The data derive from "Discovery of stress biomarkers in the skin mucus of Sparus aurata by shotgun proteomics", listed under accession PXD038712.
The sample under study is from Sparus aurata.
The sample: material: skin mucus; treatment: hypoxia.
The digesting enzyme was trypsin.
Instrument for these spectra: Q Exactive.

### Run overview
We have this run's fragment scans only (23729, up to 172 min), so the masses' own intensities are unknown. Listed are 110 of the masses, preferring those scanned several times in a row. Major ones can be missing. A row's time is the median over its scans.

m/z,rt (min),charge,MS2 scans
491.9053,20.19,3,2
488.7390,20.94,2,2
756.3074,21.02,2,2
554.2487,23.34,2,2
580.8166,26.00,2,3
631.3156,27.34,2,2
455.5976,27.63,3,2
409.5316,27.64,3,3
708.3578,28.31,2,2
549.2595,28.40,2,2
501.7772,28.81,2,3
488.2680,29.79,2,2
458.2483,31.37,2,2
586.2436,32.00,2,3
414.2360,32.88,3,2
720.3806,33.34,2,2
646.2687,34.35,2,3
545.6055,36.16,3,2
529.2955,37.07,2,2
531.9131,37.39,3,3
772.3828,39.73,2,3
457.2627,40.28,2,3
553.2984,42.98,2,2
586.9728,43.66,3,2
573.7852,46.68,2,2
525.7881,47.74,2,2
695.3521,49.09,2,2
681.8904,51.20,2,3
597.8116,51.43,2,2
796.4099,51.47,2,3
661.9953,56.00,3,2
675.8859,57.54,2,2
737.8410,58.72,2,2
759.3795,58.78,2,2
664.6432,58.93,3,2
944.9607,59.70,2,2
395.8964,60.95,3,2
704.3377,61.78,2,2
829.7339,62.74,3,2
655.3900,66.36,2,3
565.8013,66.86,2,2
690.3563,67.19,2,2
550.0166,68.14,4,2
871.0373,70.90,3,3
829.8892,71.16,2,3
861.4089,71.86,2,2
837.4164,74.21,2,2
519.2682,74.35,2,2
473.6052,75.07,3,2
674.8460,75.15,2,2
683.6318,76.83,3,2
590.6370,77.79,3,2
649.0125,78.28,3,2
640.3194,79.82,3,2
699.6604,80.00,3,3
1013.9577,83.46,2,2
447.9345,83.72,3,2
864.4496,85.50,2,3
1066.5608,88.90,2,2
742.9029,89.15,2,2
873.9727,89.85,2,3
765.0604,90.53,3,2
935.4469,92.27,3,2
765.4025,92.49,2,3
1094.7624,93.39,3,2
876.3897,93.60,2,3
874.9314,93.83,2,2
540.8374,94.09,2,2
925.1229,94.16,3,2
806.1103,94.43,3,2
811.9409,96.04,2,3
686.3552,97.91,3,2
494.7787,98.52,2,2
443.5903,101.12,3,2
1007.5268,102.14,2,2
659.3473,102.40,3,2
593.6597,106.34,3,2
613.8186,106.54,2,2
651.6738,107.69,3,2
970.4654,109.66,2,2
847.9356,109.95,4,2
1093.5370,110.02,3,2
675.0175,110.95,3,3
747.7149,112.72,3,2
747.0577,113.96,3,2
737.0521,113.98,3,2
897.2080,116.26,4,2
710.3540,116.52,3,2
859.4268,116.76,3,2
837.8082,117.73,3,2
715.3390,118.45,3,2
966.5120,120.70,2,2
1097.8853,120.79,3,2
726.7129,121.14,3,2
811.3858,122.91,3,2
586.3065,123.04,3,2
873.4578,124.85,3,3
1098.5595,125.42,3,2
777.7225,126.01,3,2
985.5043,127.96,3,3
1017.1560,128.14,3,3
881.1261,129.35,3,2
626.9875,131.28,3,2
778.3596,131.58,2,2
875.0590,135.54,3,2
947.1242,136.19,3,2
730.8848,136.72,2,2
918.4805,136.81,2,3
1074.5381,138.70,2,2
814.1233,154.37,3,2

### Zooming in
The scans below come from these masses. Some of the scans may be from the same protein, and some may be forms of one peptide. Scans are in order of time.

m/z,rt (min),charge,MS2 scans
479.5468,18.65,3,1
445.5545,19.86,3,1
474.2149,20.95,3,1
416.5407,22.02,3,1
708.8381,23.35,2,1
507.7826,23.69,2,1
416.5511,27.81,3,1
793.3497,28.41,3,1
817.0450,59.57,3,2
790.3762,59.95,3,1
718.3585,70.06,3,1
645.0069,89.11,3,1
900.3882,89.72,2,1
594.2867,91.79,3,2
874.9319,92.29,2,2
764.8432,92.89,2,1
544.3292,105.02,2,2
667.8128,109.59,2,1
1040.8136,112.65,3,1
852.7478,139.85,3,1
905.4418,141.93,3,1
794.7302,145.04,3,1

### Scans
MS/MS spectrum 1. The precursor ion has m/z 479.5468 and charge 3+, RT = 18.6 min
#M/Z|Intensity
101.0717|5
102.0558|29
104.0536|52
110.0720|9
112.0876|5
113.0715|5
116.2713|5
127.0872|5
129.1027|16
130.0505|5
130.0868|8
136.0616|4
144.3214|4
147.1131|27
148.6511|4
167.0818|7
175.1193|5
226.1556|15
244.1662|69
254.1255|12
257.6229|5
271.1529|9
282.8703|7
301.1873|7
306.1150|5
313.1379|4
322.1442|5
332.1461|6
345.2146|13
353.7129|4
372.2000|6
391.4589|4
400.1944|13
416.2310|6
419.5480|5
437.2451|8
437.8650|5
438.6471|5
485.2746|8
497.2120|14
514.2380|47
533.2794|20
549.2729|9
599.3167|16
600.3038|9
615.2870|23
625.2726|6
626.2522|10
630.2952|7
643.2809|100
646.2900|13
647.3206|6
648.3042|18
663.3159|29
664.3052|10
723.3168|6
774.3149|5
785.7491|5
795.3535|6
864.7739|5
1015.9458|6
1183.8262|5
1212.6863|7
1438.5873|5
Annotated peaks:
- y1 +K, 147.1131
- y2 +P, 244.1662
- y3 +T, 345.2146
- y5 +GM(+15.99), 549.2729
- y6 +N, 663.3159
- b2 +NR, 271.1529
- b3 +E, 400.1944
- b4 +N, 514.2380
- b4 2+, 257.6229
- b5 +E, 643.2809
- b5 2+, 322.1442
- b6 +M, 774.3149
- y1-H2O, 129.1027
- y1-NH3, 130.0868
- y2-H2O, 226.1556
- y5-CH4SO, 485.2746
- y6-CH4SO, 599.3167
- y6-NH3, 646.2900
- b2-NH3, 254.1255
- b4-NH3, 497.2120
- b5-H2O, 625.2726
- b5-NH3, 626.2522
- b5-H2O 2+, 313.1379
- a3, 372.2000
- a5, 615.2870
- int. GM(+15.99)T, 306.1150
- immonium E, 102.0558
- immonium M, 104.0536
- immonium R-NH3, 112.0876
Leading candidate: NRENEMNGM(+15.99)TPK - 95%
From: Signal transducer and activator of transcription (STAT1, A0A671XHP9)

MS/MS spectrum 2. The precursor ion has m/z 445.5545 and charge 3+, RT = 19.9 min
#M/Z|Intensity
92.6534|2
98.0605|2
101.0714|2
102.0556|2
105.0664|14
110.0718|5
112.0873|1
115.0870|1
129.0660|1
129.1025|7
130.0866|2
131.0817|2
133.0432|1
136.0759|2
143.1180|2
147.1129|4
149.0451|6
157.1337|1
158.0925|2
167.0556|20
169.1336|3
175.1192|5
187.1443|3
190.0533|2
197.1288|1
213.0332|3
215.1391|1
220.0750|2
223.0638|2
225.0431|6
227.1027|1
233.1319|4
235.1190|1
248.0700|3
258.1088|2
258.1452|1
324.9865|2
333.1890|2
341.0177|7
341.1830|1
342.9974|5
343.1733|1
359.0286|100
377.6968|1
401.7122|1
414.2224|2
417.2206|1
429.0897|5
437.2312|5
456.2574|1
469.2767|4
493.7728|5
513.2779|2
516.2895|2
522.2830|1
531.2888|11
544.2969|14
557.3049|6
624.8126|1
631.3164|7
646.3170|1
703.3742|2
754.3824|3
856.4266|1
Annotated peaks:
- y1 +R, 175.1192
- y3 +TG, 333.1890
- y5 +PT, 531.2888
- y6 +D, 646.3170
- y7 2+ +R, 401.7122
- y8 2+ +A, 437.2312
- y9 2+ +L, 493.7728
- y10 2+ +T, 544.2969
- b2 +SC(+57.02), 248.0700
- y1-NH3, 158.0925
- y5-H2O, 513.2779
- y8-NH3, 856.4266
- a2, 220.0750
- immonium R-NH3, 112.0873
- immonium C(cam), 133.0432
Leading candidate: SC(+57.02)TLARDPTTGR - 99%
From: Poly-U binding splicing factor b (PUF60, A0A671XY00)

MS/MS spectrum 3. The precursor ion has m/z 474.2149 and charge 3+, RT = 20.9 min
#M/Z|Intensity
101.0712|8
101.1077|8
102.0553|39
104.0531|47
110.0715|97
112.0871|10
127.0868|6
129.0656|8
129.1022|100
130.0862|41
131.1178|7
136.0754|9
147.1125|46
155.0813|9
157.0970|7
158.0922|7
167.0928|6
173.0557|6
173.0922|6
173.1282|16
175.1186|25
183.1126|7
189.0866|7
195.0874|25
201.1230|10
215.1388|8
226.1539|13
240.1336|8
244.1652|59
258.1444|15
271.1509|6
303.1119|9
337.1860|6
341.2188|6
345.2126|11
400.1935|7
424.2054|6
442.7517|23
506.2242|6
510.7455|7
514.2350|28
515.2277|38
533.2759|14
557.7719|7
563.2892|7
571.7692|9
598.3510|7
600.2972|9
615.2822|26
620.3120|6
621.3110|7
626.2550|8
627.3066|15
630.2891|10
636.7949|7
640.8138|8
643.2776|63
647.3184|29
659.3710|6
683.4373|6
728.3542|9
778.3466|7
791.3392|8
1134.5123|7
Relative to scan 1, the neutral mass is about 16.00 Da lighter. Recurring here: that scan's b2, b3, b4, b5, y1, y2 and y3. Shifted by that mass: scan 1's y5 to 533.2759, y6 to 647.3184.
Annotated peaks:
- y1 +K, 147.1125
- y2 +P, 244.1652
- y3 +T, 345.2126
- y5 +GM, 533.2759
- y6 +N, 647.3184
- b2 +NR, 271.1509
- b3 +E, 400.1935
- b4 +N, 514.2350
- b5 +E, 643.2776
- y1-H2O, 129.1022
- y1-NH3, 130.0862
- y2-H2O, 226.1539
- y6-NH3, 630.2891
- b5-NH3, 626.2550
- a5, 615.2822
- int. MNG, 303.1119
- immonium K, 101.1077
- immonium E, 102.0553
- immonium M, 104.0531
- immonium R-NH3, 112.0871
Leading candidate: NRENEMNGMTPK - 99%
From: Signal transducer and activator of transcription (STAT1, A0A671XHP9)

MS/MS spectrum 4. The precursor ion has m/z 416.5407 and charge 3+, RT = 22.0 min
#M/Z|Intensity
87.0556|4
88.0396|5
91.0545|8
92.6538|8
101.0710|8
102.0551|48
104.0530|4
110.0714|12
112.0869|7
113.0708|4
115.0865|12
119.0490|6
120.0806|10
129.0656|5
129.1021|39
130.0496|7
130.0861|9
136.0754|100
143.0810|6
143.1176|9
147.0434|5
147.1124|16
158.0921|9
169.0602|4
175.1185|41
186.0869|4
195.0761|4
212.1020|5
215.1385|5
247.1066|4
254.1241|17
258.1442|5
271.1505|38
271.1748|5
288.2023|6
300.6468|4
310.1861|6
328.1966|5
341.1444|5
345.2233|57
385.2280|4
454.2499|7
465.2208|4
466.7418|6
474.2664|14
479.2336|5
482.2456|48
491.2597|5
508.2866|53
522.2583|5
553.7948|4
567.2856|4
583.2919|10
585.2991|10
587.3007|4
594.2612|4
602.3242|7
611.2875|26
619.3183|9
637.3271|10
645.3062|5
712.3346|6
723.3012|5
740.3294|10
Annotated peaks:
- y1 +R, 175.1185
- y2 +L, 288.2023
- y3 +G, 345.2233
- y4 +Y, 508.2866
- y5 +E, 637.3271
- y9 2+, 567.2856
- b2 +NR, 271.1505
- b4 +PN, 482.2456
- b5 +E, 611.2875
- b6 +E, 740.3294
- y1-NH3, 158.0921
- y2-NH3, 271.1748
- y3-NH3, 328.1966
- y4-NH3, 491.2597
- y5-H2O, 619.3183
- b2-NH3, 254.1241
- b4-NH3, 465.2208
- b5-NH3, 594.2612
- b6-NH3, 723.3012
- a1, 87.0556
- a4, 454.2499
- a5, 583.2919
- a6, 712.3346
- int. PN, 212.1020
- int. PNE, 341.1444
- immonium E, 102.0551
- immonium R-NH3, 112.0869
- immonium Y, 136.0754
Leading candidate: NRPNEEYGLR - 99%
From: Tight junction protein 2a (zona occludens 2) (TJP2, A0A671XIC6)

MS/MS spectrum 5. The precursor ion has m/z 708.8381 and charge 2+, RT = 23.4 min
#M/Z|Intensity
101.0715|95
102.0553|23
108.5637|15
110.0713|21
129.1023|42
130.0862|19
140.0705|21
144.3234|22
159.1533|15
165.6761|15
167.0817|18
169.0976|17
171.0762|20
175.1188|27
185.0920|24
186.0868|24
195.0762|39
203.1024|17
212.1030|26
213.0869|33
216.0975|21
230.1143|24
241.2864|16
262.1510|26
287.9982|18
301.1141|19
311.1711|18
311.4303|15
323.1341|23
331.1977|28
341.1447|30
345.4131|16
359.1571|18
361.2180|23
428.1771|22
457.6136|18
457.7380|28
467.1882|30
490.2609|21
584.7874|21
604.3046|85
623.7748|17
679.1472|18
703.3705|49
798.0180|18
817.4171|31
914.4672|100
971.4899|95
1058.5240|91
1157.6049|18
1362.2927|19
Annotated peaks:
- y1 +R, 175.1188
- y2 +S, 262.1510
- y3 +V, 361.2180
- y4 +E, 490.2609
- y5 +N, 604.3046
- y6 +V, 703.3705
- y7 +N, 817.4171
- y8 +P, 914.4672
- y8 2+, 457.7380
- y9 +G, 971.4899
- y10 +S, 1058.5240
- b3 +ETQ, 359.1571
- y11-H2O 2+, 584.7874
- b2-H2O, 213.0869
- b3-H2O, 341.1447
- b4-H2O, 428.1771
- a1, 102.0553
- a2, 203.1024
- int. PN, 212.1030
- int. QS, 216.0975
- int. TQ, 230.1143
- int. PNV, 311.1711
- immonium Q, 101.0715
Leading candidate: ETQSGPNVNEVSR - 99%
From: Zgc:123217 (A0A671YES1)

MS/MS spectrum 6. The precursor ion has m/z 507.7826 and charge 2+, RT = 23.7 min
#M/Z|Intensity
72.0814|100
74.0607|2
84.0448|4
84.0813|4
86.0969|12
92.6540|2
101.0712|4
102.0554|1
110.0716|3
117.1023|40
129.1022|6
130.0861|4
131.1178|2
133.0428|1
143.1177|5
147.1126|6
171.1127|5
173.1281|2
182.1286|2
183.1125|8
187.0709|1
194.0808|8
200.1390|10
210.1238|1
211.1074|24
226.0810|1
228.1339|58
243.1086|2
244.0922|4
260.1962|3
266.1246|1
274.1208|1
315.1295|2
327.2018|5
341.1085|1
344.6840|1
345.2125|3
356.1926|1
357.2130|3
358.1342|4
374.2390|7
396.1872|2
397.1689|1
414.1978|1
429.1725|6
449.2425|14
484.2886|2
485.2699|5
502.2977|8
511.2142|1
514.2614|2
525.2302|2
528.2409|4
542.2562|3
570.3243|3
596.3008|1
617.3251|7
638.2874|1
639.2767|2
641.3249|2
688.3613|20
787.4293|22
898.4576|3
Annotated peaks:
- y1 +K, 147.1126
- y2 +I, 260.1962
- y3 +N, 374.2390
- y4 +Q, 502.2977
- y5 +D, 617.3251
- y6 +A, 688.3613
- y6 2+, 344.6840
- y7 +V, 787.4293
- b2 +VQ, 228.1339
- b3 +V, 327.2018
- b6 +ADQ, 641.3249
- y1-H2O, 129.1022
- y1-NH3, 130.0861
- y3-NH3, 357.2130
- y4-H2O, 484.2886
- y4-NH3, 485.2699
- y8-NH3, 898.4576
- y8-H2O 2+, 449.2425
- b2-H2O, 210.1238
- b2-NH3, 211.1074
- a2, 200.1390
- int. VA-CO, 143.1177
- int. VA, 171.1127
- int. AD, 187.0709
- int. QN, 243.1086
- int. DQ, 244.0922
- int. ADQ, 315.1295
- int. QNI, 356.1926
- int. DQN, 358.1342
- int. QVAD, 414.1978
- int. ADQN, 429.1725
- immonium V, 72.0814
- immonium Q-NH3, 84.0448
- immonium K-NH3, 84.0813
- immonium L/I, 86.0969
- immonium Q, 101.0712
Leading candidate: VQVADQNIK - 99%
From: Signal transducer and activator of transcription (STAT1, A0A671XHP9)

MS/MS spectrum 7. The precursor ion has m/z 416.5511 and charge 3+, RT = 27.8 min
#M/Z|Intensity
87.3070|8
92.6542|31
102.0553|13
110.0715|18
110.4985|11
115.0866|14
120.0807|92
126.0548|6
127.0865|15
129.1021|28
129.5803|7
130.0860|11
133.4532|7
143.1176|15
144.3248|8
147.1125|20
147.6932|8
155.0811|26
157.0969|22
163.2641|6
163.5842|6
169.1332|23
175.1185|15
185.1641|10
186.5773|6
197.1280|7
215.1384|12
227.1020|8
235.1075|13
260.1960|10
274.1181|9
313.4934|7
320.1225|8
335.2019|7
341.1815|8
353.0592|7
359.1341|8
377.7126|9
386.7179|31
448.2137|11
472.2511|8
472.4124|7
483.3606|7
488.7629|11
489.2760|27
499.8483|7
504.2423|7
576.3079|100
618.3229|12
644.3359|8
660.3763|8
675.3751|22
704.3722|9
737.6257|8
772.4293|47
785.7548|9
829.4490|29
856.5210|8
Annotated peaks:
- y1 +K, 147.1125
- y4 +GRE, 489.2760
- y5 +S, 576.3079
- y6 +V, 675.3751
- y7 +P, 772.4293
- y7 2+, 386.7179
- y8 +G, 829.4490
- y9 2+ +F, 488.7629
- b2 +VG, 157.0969
- y1-NH3, 130.0860
- y4-NH3, 472.2511
- y7-H2O 2+, 377.7126
- a2, 129.1021
- int. GP-CO, 127.0865
- int. GP, 155.0811
- int. PV-CO, 169.1332
- int. PV, 197.1280
- int. GDF, 320.1225
- int. GPVS, 341.1815
- immonium E, 102.0553
- immonium F, 120.0807
Leading candidate: VGDFGPVSGREK - 99%
From: Cathepsin Z (CTSZ, A0A671YI65)

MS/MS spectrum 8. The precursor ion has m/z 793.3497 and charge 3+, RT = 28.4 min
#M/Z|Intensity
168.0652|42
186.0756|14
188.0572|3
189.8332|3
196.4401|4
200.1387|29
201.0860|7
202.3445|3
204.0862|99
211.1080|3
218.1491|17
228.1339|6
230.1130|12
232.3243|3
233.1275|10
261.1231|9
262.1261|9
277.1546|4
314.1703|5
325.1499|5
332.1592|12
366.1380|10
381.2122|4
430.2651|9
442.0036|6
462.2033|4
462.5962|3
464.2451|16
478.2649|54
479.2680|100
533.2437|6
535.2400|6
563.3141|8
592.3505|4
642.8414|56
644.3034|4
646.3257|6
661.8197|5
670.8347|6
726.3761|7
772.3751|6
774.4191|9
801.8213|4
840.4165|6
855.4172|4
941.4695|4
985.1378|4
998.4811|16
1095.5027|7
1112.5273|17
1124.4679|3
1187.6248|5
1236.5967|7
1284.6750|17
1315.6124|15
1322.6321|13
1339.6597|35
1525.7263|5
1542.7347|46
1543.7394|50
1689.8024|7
Annotated peaks:
- y4, 464.2451
- y5 +V, 563.3141
- y6 +Y, 726.3761
- y7 +N, 840.4165
- y8 +T, 941.4695
- y9 +G, 998.4811
- y10 +N, 1112.5273
- b2 +NI, 228.1339
- y10-NH3, 1095.5027
- b2-NH3, 211.1080
- b3-NH3, 325.1499
- a2, 200.1387
- HexNAc-2H2O, 168.0652
- HexNAc-H2O, 186.0756
- HexNAc, 204.0862
- HexHexNAc, 366.1380
- Y0, 1339.6597
- Y1, 1542.7347
- Y1 isotope, 1543.7394
Leading candidate: NINGTNYVSTTR with an N-glycan of about 1038 Da, composition not settled - 90%
From: Cathepsin Z (CTSZ, A0A671YI65)

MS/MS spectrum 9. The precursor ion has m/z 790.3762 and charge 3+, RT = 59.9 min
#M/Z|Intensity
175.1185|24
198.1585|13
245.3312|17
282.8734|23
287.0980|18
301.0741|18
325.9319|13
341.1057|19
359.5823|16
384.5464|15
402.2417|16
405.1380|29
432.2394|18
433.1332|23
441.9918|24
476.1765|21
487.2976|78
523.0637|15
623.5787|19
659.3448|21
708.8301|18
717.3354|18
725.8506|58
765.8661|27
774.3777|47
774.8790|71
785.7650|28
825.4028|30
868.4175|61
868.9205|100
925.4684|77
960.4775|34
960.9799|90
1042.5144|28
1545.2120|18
Annotated peaks:
- y1 +R, 175.1185
- y5, 487.2976
- y7 +GD, 659.3448
- y14 2+, 774.8790
- y15 2+ +T, 825.4028
- y16 2+ +S, 868.9205
- y17 2+ +I, 925.4684
- y18 2+ +A, 960.9799
- y19 2+ +Y, 1042.5144
- y14-H2O 2+, 765.8661
Leading candidate: NNGYAISTPTN(+0.98)EQYRGDGIAAR - 65%; else NNGYAISTPTNEQ(+0.98)YRGDGIAAR - 15%; else something else - 20%
The fragments leave the site open.
From: 2-oxoisovalerate dehydrogenase subunit alpha (BCKDHA, A0A671XLX9), if the peptide is right

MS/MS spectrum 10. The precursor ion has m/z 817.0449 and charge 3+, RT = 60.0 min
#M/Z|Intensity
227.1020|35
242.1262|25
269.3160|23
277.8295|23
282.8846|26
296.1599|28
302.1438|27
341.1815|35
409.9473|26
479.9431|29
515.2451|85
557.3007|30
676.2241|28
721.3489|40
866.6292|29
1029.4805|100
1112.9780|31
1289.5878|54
Annotated peaks:
- y10, 1029.4805
- y10 2+, 515.2451
- b3 +PKD, 341.1815
- b7, 721.3489
- b12, 1289.5878
- int. PE, 227.1020
Leading candidate: PKDPGPEPQDVEMPEEEAANAAK - 60%; else something else - 40%
From: 26S proteasome non-ATPase regulatory subunit 3 (PSMD3, A0A671WHM3), if the peptide is right

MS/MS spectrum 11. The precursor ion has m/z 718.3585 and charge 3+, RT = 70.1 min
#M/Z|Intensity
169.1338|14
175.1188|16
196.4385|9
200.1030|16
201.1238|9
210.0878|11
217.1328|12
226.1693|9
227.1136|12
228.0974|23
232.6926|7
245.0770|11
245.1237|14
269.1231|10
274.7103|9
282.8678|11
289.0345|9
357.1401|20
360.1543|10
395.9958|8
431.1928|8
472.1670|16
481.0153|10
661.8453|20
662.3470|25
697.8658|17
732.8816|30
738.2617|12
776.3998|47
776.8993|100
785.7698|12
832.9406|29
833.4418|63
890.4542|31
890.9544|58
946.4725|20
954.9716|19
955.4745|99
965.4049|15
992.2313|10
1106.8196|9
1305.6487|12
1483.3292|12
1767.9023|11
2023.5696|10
Annotated peaks:
- y1 +R, 175.1188
- y11 2+, 661.8453
- y13 2+ +AA, 732.8816
- y14 2+ +S, 776.3998
- y15 2+ +L, 832.9406
- y16 2+ +D, 890.4542
- y17 2+ +E, 954.9716
- y11-NH3, 1305.6487
- b2-NH3, 227.1136
- y11 2+ isotope, 662.3470
- y14 2+ isotope, 776.8993
- y15 2+ isotope, 833.4418
- y16 2+ isotope, 890.9544
- y17 2+ isotope, 955.4745
Leading candidate: SREDLSAAPVSTRFPAYER selected as M+1 - 90%
From: Tight junction protein 2a (zona occludens 2) (TJP2, A0A671XIC6)

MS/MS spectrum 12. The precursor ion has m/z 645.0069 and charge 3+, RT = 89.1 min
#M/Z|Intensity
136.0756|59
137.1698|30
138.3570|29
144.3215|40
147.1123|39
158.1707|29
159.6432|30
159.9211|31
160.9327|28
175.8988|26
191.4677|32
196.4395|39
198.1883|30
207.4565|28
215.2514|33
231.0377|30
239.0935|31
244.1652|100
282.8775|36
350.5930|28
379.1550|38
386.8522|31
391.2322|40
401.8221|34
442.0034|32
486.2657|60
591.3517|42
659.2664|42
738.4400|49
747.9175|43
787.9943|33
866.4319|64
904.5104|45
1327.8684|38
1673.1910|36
Annotated peaks:
- y1 +K, 147.1123
- y2 +P, 244.1652
- y3 +F, 391.2322
- y5 +TV, 591.3517
- y8 +DVV, 904.5104
- b4, 486.2657
- b8, 866.4319
- int. PPEGYD, 659.2664
- immonium Y, 136.0756
Leading candidate: ERVTPPEGYDVVTVFPK - 90%
From: PDZ and LIM domain 1 (elfin) (PDLIM1, A0A671XU00)

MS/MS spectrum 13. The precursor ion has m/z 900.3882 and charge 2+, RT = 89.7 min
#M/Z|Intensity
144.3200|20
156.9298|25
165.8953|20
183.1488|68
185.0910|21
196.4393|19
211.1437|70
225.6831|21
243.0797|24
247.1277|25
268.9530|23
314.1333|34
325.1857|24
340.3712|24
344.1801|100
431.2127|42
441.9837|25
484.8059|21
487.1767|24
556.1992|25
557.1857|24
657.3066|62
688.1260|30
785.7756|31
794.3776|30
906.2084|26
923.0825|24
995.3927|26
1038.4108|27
Annotated peaks:
- y2 +ID, 247.1277
- y3 +P, 344.1801
- y4 +S, 431.2127
- y6 +PE, 657.3066
- b5, 487.1767
- b6-H2O, 556.1992
- b6-NH3, 557.1857
- int. PES, 314.1333
- int. PVQ, 325.1857
Leading candidate: QGDDASPVQNMPESPID - 90%
From: Alpha-synuclein-like (LOC115593266, A0A671VE22)

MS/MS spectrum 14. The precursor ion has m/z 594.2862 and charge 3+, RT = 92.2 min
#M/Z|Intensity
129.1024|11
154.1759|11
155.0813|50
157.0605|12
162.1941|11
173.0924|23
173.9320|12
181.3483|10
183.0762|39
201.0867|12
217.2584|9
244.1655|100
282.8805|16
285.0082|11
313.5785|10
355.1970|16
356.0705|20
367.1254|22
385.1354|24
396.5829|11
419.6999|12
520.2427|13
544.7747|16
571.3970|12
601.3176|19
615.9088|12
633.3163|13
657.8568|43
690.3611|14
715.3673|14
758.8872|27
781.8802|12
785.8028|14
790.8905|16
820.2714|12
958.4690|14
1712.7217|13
Annotated peaks:
- y2 +PK, 244.1655
- y4 +M(+15.99)E, 520.2427
- y10 2+, 633.3163
- y13 2+ +SDL, 790.8905
- b2 +EA, 201.0867
- y1-H2O, 129.1024
- y3-H2O, 355.1970
- y10-CH4SO 2+, 601.3176
- y13-CH4SO 2+, 758.8872
- y13-H2O 2+, 781.8802
- b2-H2O, 183.0762
- b4-H2O, 385.1354
- a2, 173.0924
Leading candidate: EASDLLRSELM(+15.99)M(+15.99)EPK - 90%
From: EF-hand domain-containing protein (A0A671W847)

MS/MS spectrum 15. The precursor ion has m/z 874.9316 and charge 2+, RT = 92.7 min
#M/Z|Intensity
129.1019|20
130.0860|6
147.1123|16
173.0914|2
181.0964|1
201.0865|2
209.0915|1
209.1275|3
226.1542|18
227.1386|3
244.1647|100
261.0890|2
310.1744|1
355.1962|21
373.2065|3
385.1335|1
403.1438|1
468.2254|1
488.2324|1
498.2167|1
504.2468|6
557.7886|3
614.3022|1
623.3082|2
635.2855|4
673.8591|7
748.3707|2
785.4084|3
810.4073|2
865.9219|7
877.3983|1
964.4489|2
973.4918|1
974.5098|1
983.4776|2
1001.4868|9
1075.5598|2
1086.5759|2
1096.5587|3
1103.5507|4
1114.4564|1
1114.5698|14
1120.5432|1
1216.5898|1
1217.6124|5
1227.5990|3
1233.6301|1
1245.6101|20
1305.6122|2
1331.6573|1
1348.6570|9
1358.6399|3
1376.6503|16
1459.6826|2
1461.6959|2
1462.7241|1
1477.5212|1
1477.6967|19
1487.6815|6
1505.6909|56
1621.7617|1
Annotated peaks:
- y1 +K, 147.1123
- y2 +P, 244.1647
- y3 +E, 373.2065
- y4 +M, 504.2468
- y5 +M, 635.2855
- y6 +L, 748.3707
- y8 +SE, 964.4489
- y9 +R, 1120.5432
- y10 +L, 1233.6301
- y11 2+ +L, 673.8591
- y14 2+ +ASD, 810.4073
- b2 +EA, 201.0865
- b4 +SD, 403.1438
- b7 +LLR, 785.4084
- b9 +SE, 1001.4868
- b10 +L, 1114.5698
- b10 2+, 557.7886
- b11 +M, 1245.6101
- b11 2+, 623.3082
- b12 +M, 1376.6503
- b13 +E, 1505.6909
- y1-H2O, 129.1019
- y1-NH3, 130.0860
- y2-H2O, 226.1542
- y2-NH3, 227.1386
- y3-H2O, 355.1962
- b4-H2O, 385.1335
- b5-H2O, 498.2167
- b9-H2O, 983.4776
- b10-H2O, 1096.5587
- b11-H2O, 1227.5990
- b11-H2O 2+, 614.3022
- b12-H2O, 1358.6399
- b13-H2O, 1487.6815
- a2, 173.0914
- a9, 973.4918
- a10, 1086.5759
- a11, 1217.6124
- a12, 1348.6570
- a13, 1477.6967
- parent-H2O 2+, 865.9219
- int. ME, 261.0890
Leading candidate: EASDLLRSELMMEPK - 99%
From: EF-hand domain-containing protein (A0A671W847)

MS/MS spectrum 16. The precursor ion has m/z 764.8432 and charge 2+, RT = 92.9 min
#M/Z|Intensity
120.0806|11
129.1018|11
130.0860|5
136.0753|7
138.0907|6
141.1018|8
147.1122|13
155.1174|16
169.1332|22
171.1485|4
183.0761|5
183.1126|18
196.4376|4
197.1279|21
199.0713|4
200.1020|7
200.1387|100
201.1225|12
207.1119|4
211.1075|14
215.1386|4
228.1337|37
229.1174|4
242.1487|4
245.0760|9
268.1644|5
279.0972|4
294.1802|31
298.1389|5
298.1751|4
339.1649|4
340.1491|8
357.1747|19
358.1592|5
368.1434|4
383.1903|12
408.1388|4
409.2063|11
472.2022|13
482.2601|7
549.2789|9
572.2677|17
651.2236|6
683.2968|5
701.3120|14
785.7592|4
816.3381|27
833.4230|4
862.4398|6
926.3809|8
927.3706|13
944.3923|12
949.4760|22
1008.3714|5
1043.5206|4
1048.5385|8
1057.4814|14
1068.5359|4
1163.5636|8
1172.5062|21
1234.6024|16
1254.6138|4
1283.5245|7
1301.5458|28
Annotated peaks:
- y1 +K, 147.1122
- y2 +F, 294.1802
- y3 +D, 409.2063
- y4 +Y, 572.2677
- y5 +E, 701.3120
- y6 +D, 816.3381
- y7 +Q, 944.3923
- y8 +L, 1057.4814
- y9 +D, 1172.5062
- y10 +E, 1301.5458
- b2 +NL, 228.1337
- b3 +E, 357.1747
- b4 +D, 472.2022
- y1-H2O, 129.1018
- y1-NH3, 130.0860
- y5-H2O, 683.2968
- y7-H2O, 926.3809
- y7-NH3, 927.3706
- b2-NH3, 211.1075
- b3-H2O, 339.1649
- b3-NH3, 340.1491
- a2, 200.1387
- int. DL-CO, 201.1225
- int. DL, 229.1174
- int. LQ, 242.1487
- int. ED, 245.0760
- int. YD, 279.0972
- int. LED, 358.1592
- int. DEY, 408.1388
- immonium F, 120.0806
- immonium Y, 136.0753
Leading candidate: NLEDLQDEYDFK - 99%
From: Signal transducer and activator of transcription (STAT1, A0A671XHP9)
Likely also present: VPVADVSVVDLTC(+57.02)R [z=2] - b2 197.1279, b5 482.2601, y4 549.2789, y7 862.4398, y8 949.4760, y9 1048.5385, y10 1163.5636, y11 1234.6024

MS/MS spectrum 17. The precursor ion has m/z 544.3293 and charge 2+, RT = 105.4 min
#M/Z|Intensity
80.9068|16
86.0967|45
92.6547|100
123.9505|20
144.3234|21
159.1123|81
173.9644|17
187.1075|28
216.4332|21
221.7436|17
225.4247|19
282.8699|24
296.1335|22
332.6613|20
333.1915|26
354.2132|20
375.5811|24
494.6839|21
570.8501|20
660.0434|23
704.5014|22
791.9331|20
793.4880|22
Annotated peaks:
- y2 +WK, 333.1915
- b2 +SV, 187.1075
- a2, 159.1123
- immonium L/I, 86.0967
Leading candidate: SVISVGLVWK - 60%; else something else - 40%
From: Neoverrucotoxin subunit beta-like (LOC115571480, A0A671Y352), if the peptide is right

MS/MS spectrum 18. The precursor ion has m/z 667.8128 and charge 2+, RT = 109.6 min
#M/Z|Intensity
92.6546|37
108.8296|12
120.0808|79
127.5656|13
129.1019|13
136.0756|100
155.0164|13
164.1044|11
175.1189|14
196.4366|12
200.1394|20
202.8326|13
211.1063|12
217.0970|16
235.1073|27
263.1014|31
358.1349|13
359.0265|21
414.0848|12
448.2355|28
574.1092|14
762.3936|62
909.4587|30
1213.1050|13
Annotated peaks:
- y1 +R, 175.1189
- y3 +LC(+57.02), 448.2355
- y6 +SQV, 762.3936
- y7 +F, 909.4587
- b2 +FD, 263.1014
- a2, 235.1073
- immonium F, 120.0808
- immonium Y, 136.0756
Leading candidate: FDYFSQVLC(+57.02)R - 99%
From: Neoverrucotoxin subunit beta-like (LOC115571480, A0A671Y352)

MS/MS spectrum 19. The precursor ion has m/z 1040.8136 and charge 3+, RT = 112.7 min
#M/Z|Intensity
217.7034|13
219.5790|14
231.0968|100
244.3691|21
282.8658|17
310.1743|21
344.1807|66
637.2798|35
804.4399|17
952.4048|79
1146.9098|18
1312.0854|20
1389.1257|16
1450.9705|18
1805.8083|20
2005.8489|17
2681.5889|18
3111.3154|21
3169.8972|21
Annotated peaks:
- y2 +YK, 310.1743
- y5 +PDD, 637.2798
- y8 +PMS, 952.4048
- y24 2+, 1389.1257
- b2 +TE, 231.0968
- b3 +L, 344.1807
Leading candidate: TELISVSEVHPSRLQDN(+0.98)MMPMSPDDYK - 45%; else TELISVSEVHPSRLQ(+0.98)DNMMPMSPDDYK - 10%; else something else - 45%
From: Signal transducer and activator of transcription (STAT1, A0A671XHP9), if the peptide is right

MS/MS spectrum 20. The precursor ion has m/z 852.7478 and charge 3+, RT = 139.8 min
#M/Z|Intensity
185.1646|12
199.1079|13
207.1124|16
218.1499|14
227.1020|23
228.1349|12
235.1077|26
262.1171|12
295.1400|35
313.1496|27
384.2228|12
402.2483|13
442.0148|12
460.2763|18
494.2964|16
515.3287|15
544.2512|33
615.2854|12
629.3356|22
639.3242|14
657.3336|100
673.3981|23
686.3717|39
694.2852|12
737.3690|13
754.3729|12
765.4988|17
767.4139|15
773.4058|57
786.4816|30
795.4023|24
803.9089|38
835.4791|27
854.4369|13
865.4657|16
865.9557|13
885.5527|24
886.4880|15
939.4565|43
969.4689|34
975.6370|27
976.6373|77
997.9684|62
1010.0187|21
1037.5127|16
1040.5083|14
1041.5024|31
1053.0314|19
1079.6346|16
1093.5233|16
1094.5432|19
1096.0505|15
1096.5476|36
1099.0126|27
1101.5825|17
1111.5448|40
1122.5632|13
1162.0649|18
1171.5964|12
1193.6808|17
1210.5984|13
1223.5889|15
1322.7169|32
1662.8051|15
Annotated peaks:
- y2 +AK, 218.1499
- y4 +LE, 460.2763
- y6 +PE, 686.3717
- y7 +S, 773.4058
- y8 +I, 886.4880
- y10 +TN, 1101.5825
- y15 2+, 865.4657
- y20 2+, 1096.0505
- b2 +FS, 235.1077
- b7-H2O, 694.2852
- a2, 207.1124
- y20 2+ isotope, 1096.5476
Leading candidate: FSMSSATDMRDLLTNISPELEAK - 90%
From: Angiotensinogen (AGT, A0A671TR53)
Likely also present: HYTAAIPTNVVGPYDNFNIENGHVLSALINR [z=4] - y3 402.2483, y4 515.3287, b5 544.2512, b6 657.3336, y6 673.3981, y7 786.4816, y8 885.5527, y10 1079.6346, y11 1193.6808, y12 1322.7169

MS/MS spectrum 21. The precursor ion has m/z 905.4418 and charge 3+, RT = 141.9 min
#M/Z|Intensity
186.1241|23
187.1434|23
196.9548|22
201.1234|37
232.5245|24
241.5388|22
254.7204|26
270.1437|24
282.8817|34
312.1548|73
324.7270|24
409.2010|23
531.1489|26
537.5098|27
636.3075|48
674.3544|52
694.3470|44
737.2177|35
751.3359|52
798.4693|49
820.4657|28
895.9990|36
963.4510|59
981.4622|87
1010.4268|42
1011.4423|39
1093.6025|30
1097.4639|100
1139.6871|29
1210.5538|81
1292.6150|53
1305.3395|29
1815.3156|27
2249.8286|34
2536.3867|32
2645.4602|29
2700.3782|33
Annotated peaks:
- y5, 636.3075
- y6 +D, 751.3359
- y8 +C(+57.02)V, 1010.4268
- y9 +S, 1097.4639
- y10 +L, 1210.5538
- b2 +IS, 201.1234
- b7, 694.3470
- b10 +EGT, 981.4622
- b13 +PVD, 1292.6150
- b10-H2O, 963.4510
- int. PVD, 312.1548
Leading candidate: ISHGGLEEGTPVDLVLSC(+57.02)VDNFEAR - 90%
From: Ubiquitin-like modifier-activating enzyme 5 (UBA5, A0A671VZY5)

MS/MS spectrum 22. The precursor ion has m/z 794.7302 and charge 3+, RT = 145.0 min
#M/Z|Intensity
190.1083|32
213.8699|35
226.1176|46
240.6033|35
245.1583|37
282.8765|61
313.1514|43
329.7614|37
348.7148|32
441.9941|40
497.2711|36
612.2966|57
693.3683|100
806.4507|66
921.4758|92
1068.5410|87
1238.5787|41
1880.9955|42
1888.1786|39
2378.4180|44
Annotated peaks:
- y6, 693.3683
- y7 +L, 806.4507
- y8 +D, 921.4758
- y9 +F, 1068.5410
- b2 +PQ, 226.1176
- b3 +S, 313.1514
- b5 +AL, 497.2711
- b6 +D, 612.2966
Leading candidate: PQSALDAVSSMNLFDLGGQYLR - 90%
From: Poly-U binding splicing factor b (PUF60, A0A671XY00)

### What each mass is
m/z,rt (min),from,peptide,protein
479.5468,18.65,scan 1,NRENEMNGM(+15.99)TPK,STAT1
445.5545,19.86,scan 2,SC(+57.02)TLARDPTTGR,PUF60
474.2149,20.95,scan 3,NRENEMNGMTPK,STAT1
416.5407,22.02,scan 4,NRPNEEYGLR,TJP2
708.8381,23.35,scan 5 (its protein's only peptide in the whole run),ETQSGPNVNEVSR,Zgc:123217 (A0A671YES1) (rests on one peptide)
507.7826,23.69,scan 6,VQVADQNIK,STAT1
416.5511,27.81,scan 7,VGDFGPVSGREK,CTSZ
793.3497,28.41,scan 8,NINGTNYVSTTR carrying about 1038 Da of N-glycan of unsettled composition,CTSZ
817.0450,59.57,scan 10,PKDPGPEPQDVEMPEEEAANAAK (uncertain),"PSMD3, if the peptide is right"
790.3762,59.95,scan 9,NNGYAISTPTN(+0.98)EQYRGDGIAAR (uncertain),"BCKDHA, if the peptide is right"
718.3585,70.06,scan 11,SREDLSAAPVSTRFPAYER selected as M+1,TJP2
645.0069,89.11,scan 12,ERVTPPEGYDVVTVFPK,PDLIM1
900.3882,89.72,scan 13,QGDDASPVQNMPESPID,Alpha-synuclein-like (A0A671VE22)
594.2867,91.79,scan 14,EASDLLRSELM(+15.99)M(+15.99)EPK,EF-hand domain-containing protein (A0A671W847)
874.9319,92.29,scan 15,EASDLLRSELMMEPK,EF-hand domain-containing protein (A0A671W847)
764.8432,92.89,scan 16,NLEDLQDEYDFK,STAT1
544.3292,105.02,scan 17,SVISVGLVWK (uncertain),"Neoverrucotoxin subunit beta-like (A0A671Y352), if the peptide is right"
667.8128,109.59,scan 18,FDYFSQVLC(+57.02)R,Neoverrucotoxin subunit beta-like (A0A671Y352)
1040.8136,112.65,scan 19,TELISVSEVHPSRLQDN(+0.98)MMPMSPDDYK (only a guess),"STAT1, if the peptide is right"
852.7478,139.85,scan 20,FSMSSATDMRDLLTNISPELEAK,AGT
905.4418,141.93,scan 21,ISHGGLEEGTPVDLVLSC(+57.02)VDNFEAR,UBA5
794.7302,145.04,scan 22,PQSALDAVSSMNLFDLGGQYLR,PUF60

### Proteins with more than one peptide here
- Scans 1, 3, 6 and 16: 3 peptides of Signal transducer and activator of transcription (STAT1, A0A671XHP9). These scans cover residues 151-171 and 177-188 of its 763 residues. Scan 19 may belong here too.
- Scans 2 and 22: 2 peptides of Poly-U binding splicing factor b (PUF60, A0A671XY00). These scans cover residues 224-235 and 247-268 of its 540 residues.
- Scans 4 and 11: 2 peptides of Tight junction protein 2a (zona occludens 2) (TJP2, A0A671XIC6). These scans cover residues 432-441 and 831-849 of its 1307 residues.
- Scans 7 and 8: 2 peptides of Cathepsin Z (CTSZ, A0A671YI65). These scans cover residues 81-92 and 201-212 of its 319 residues.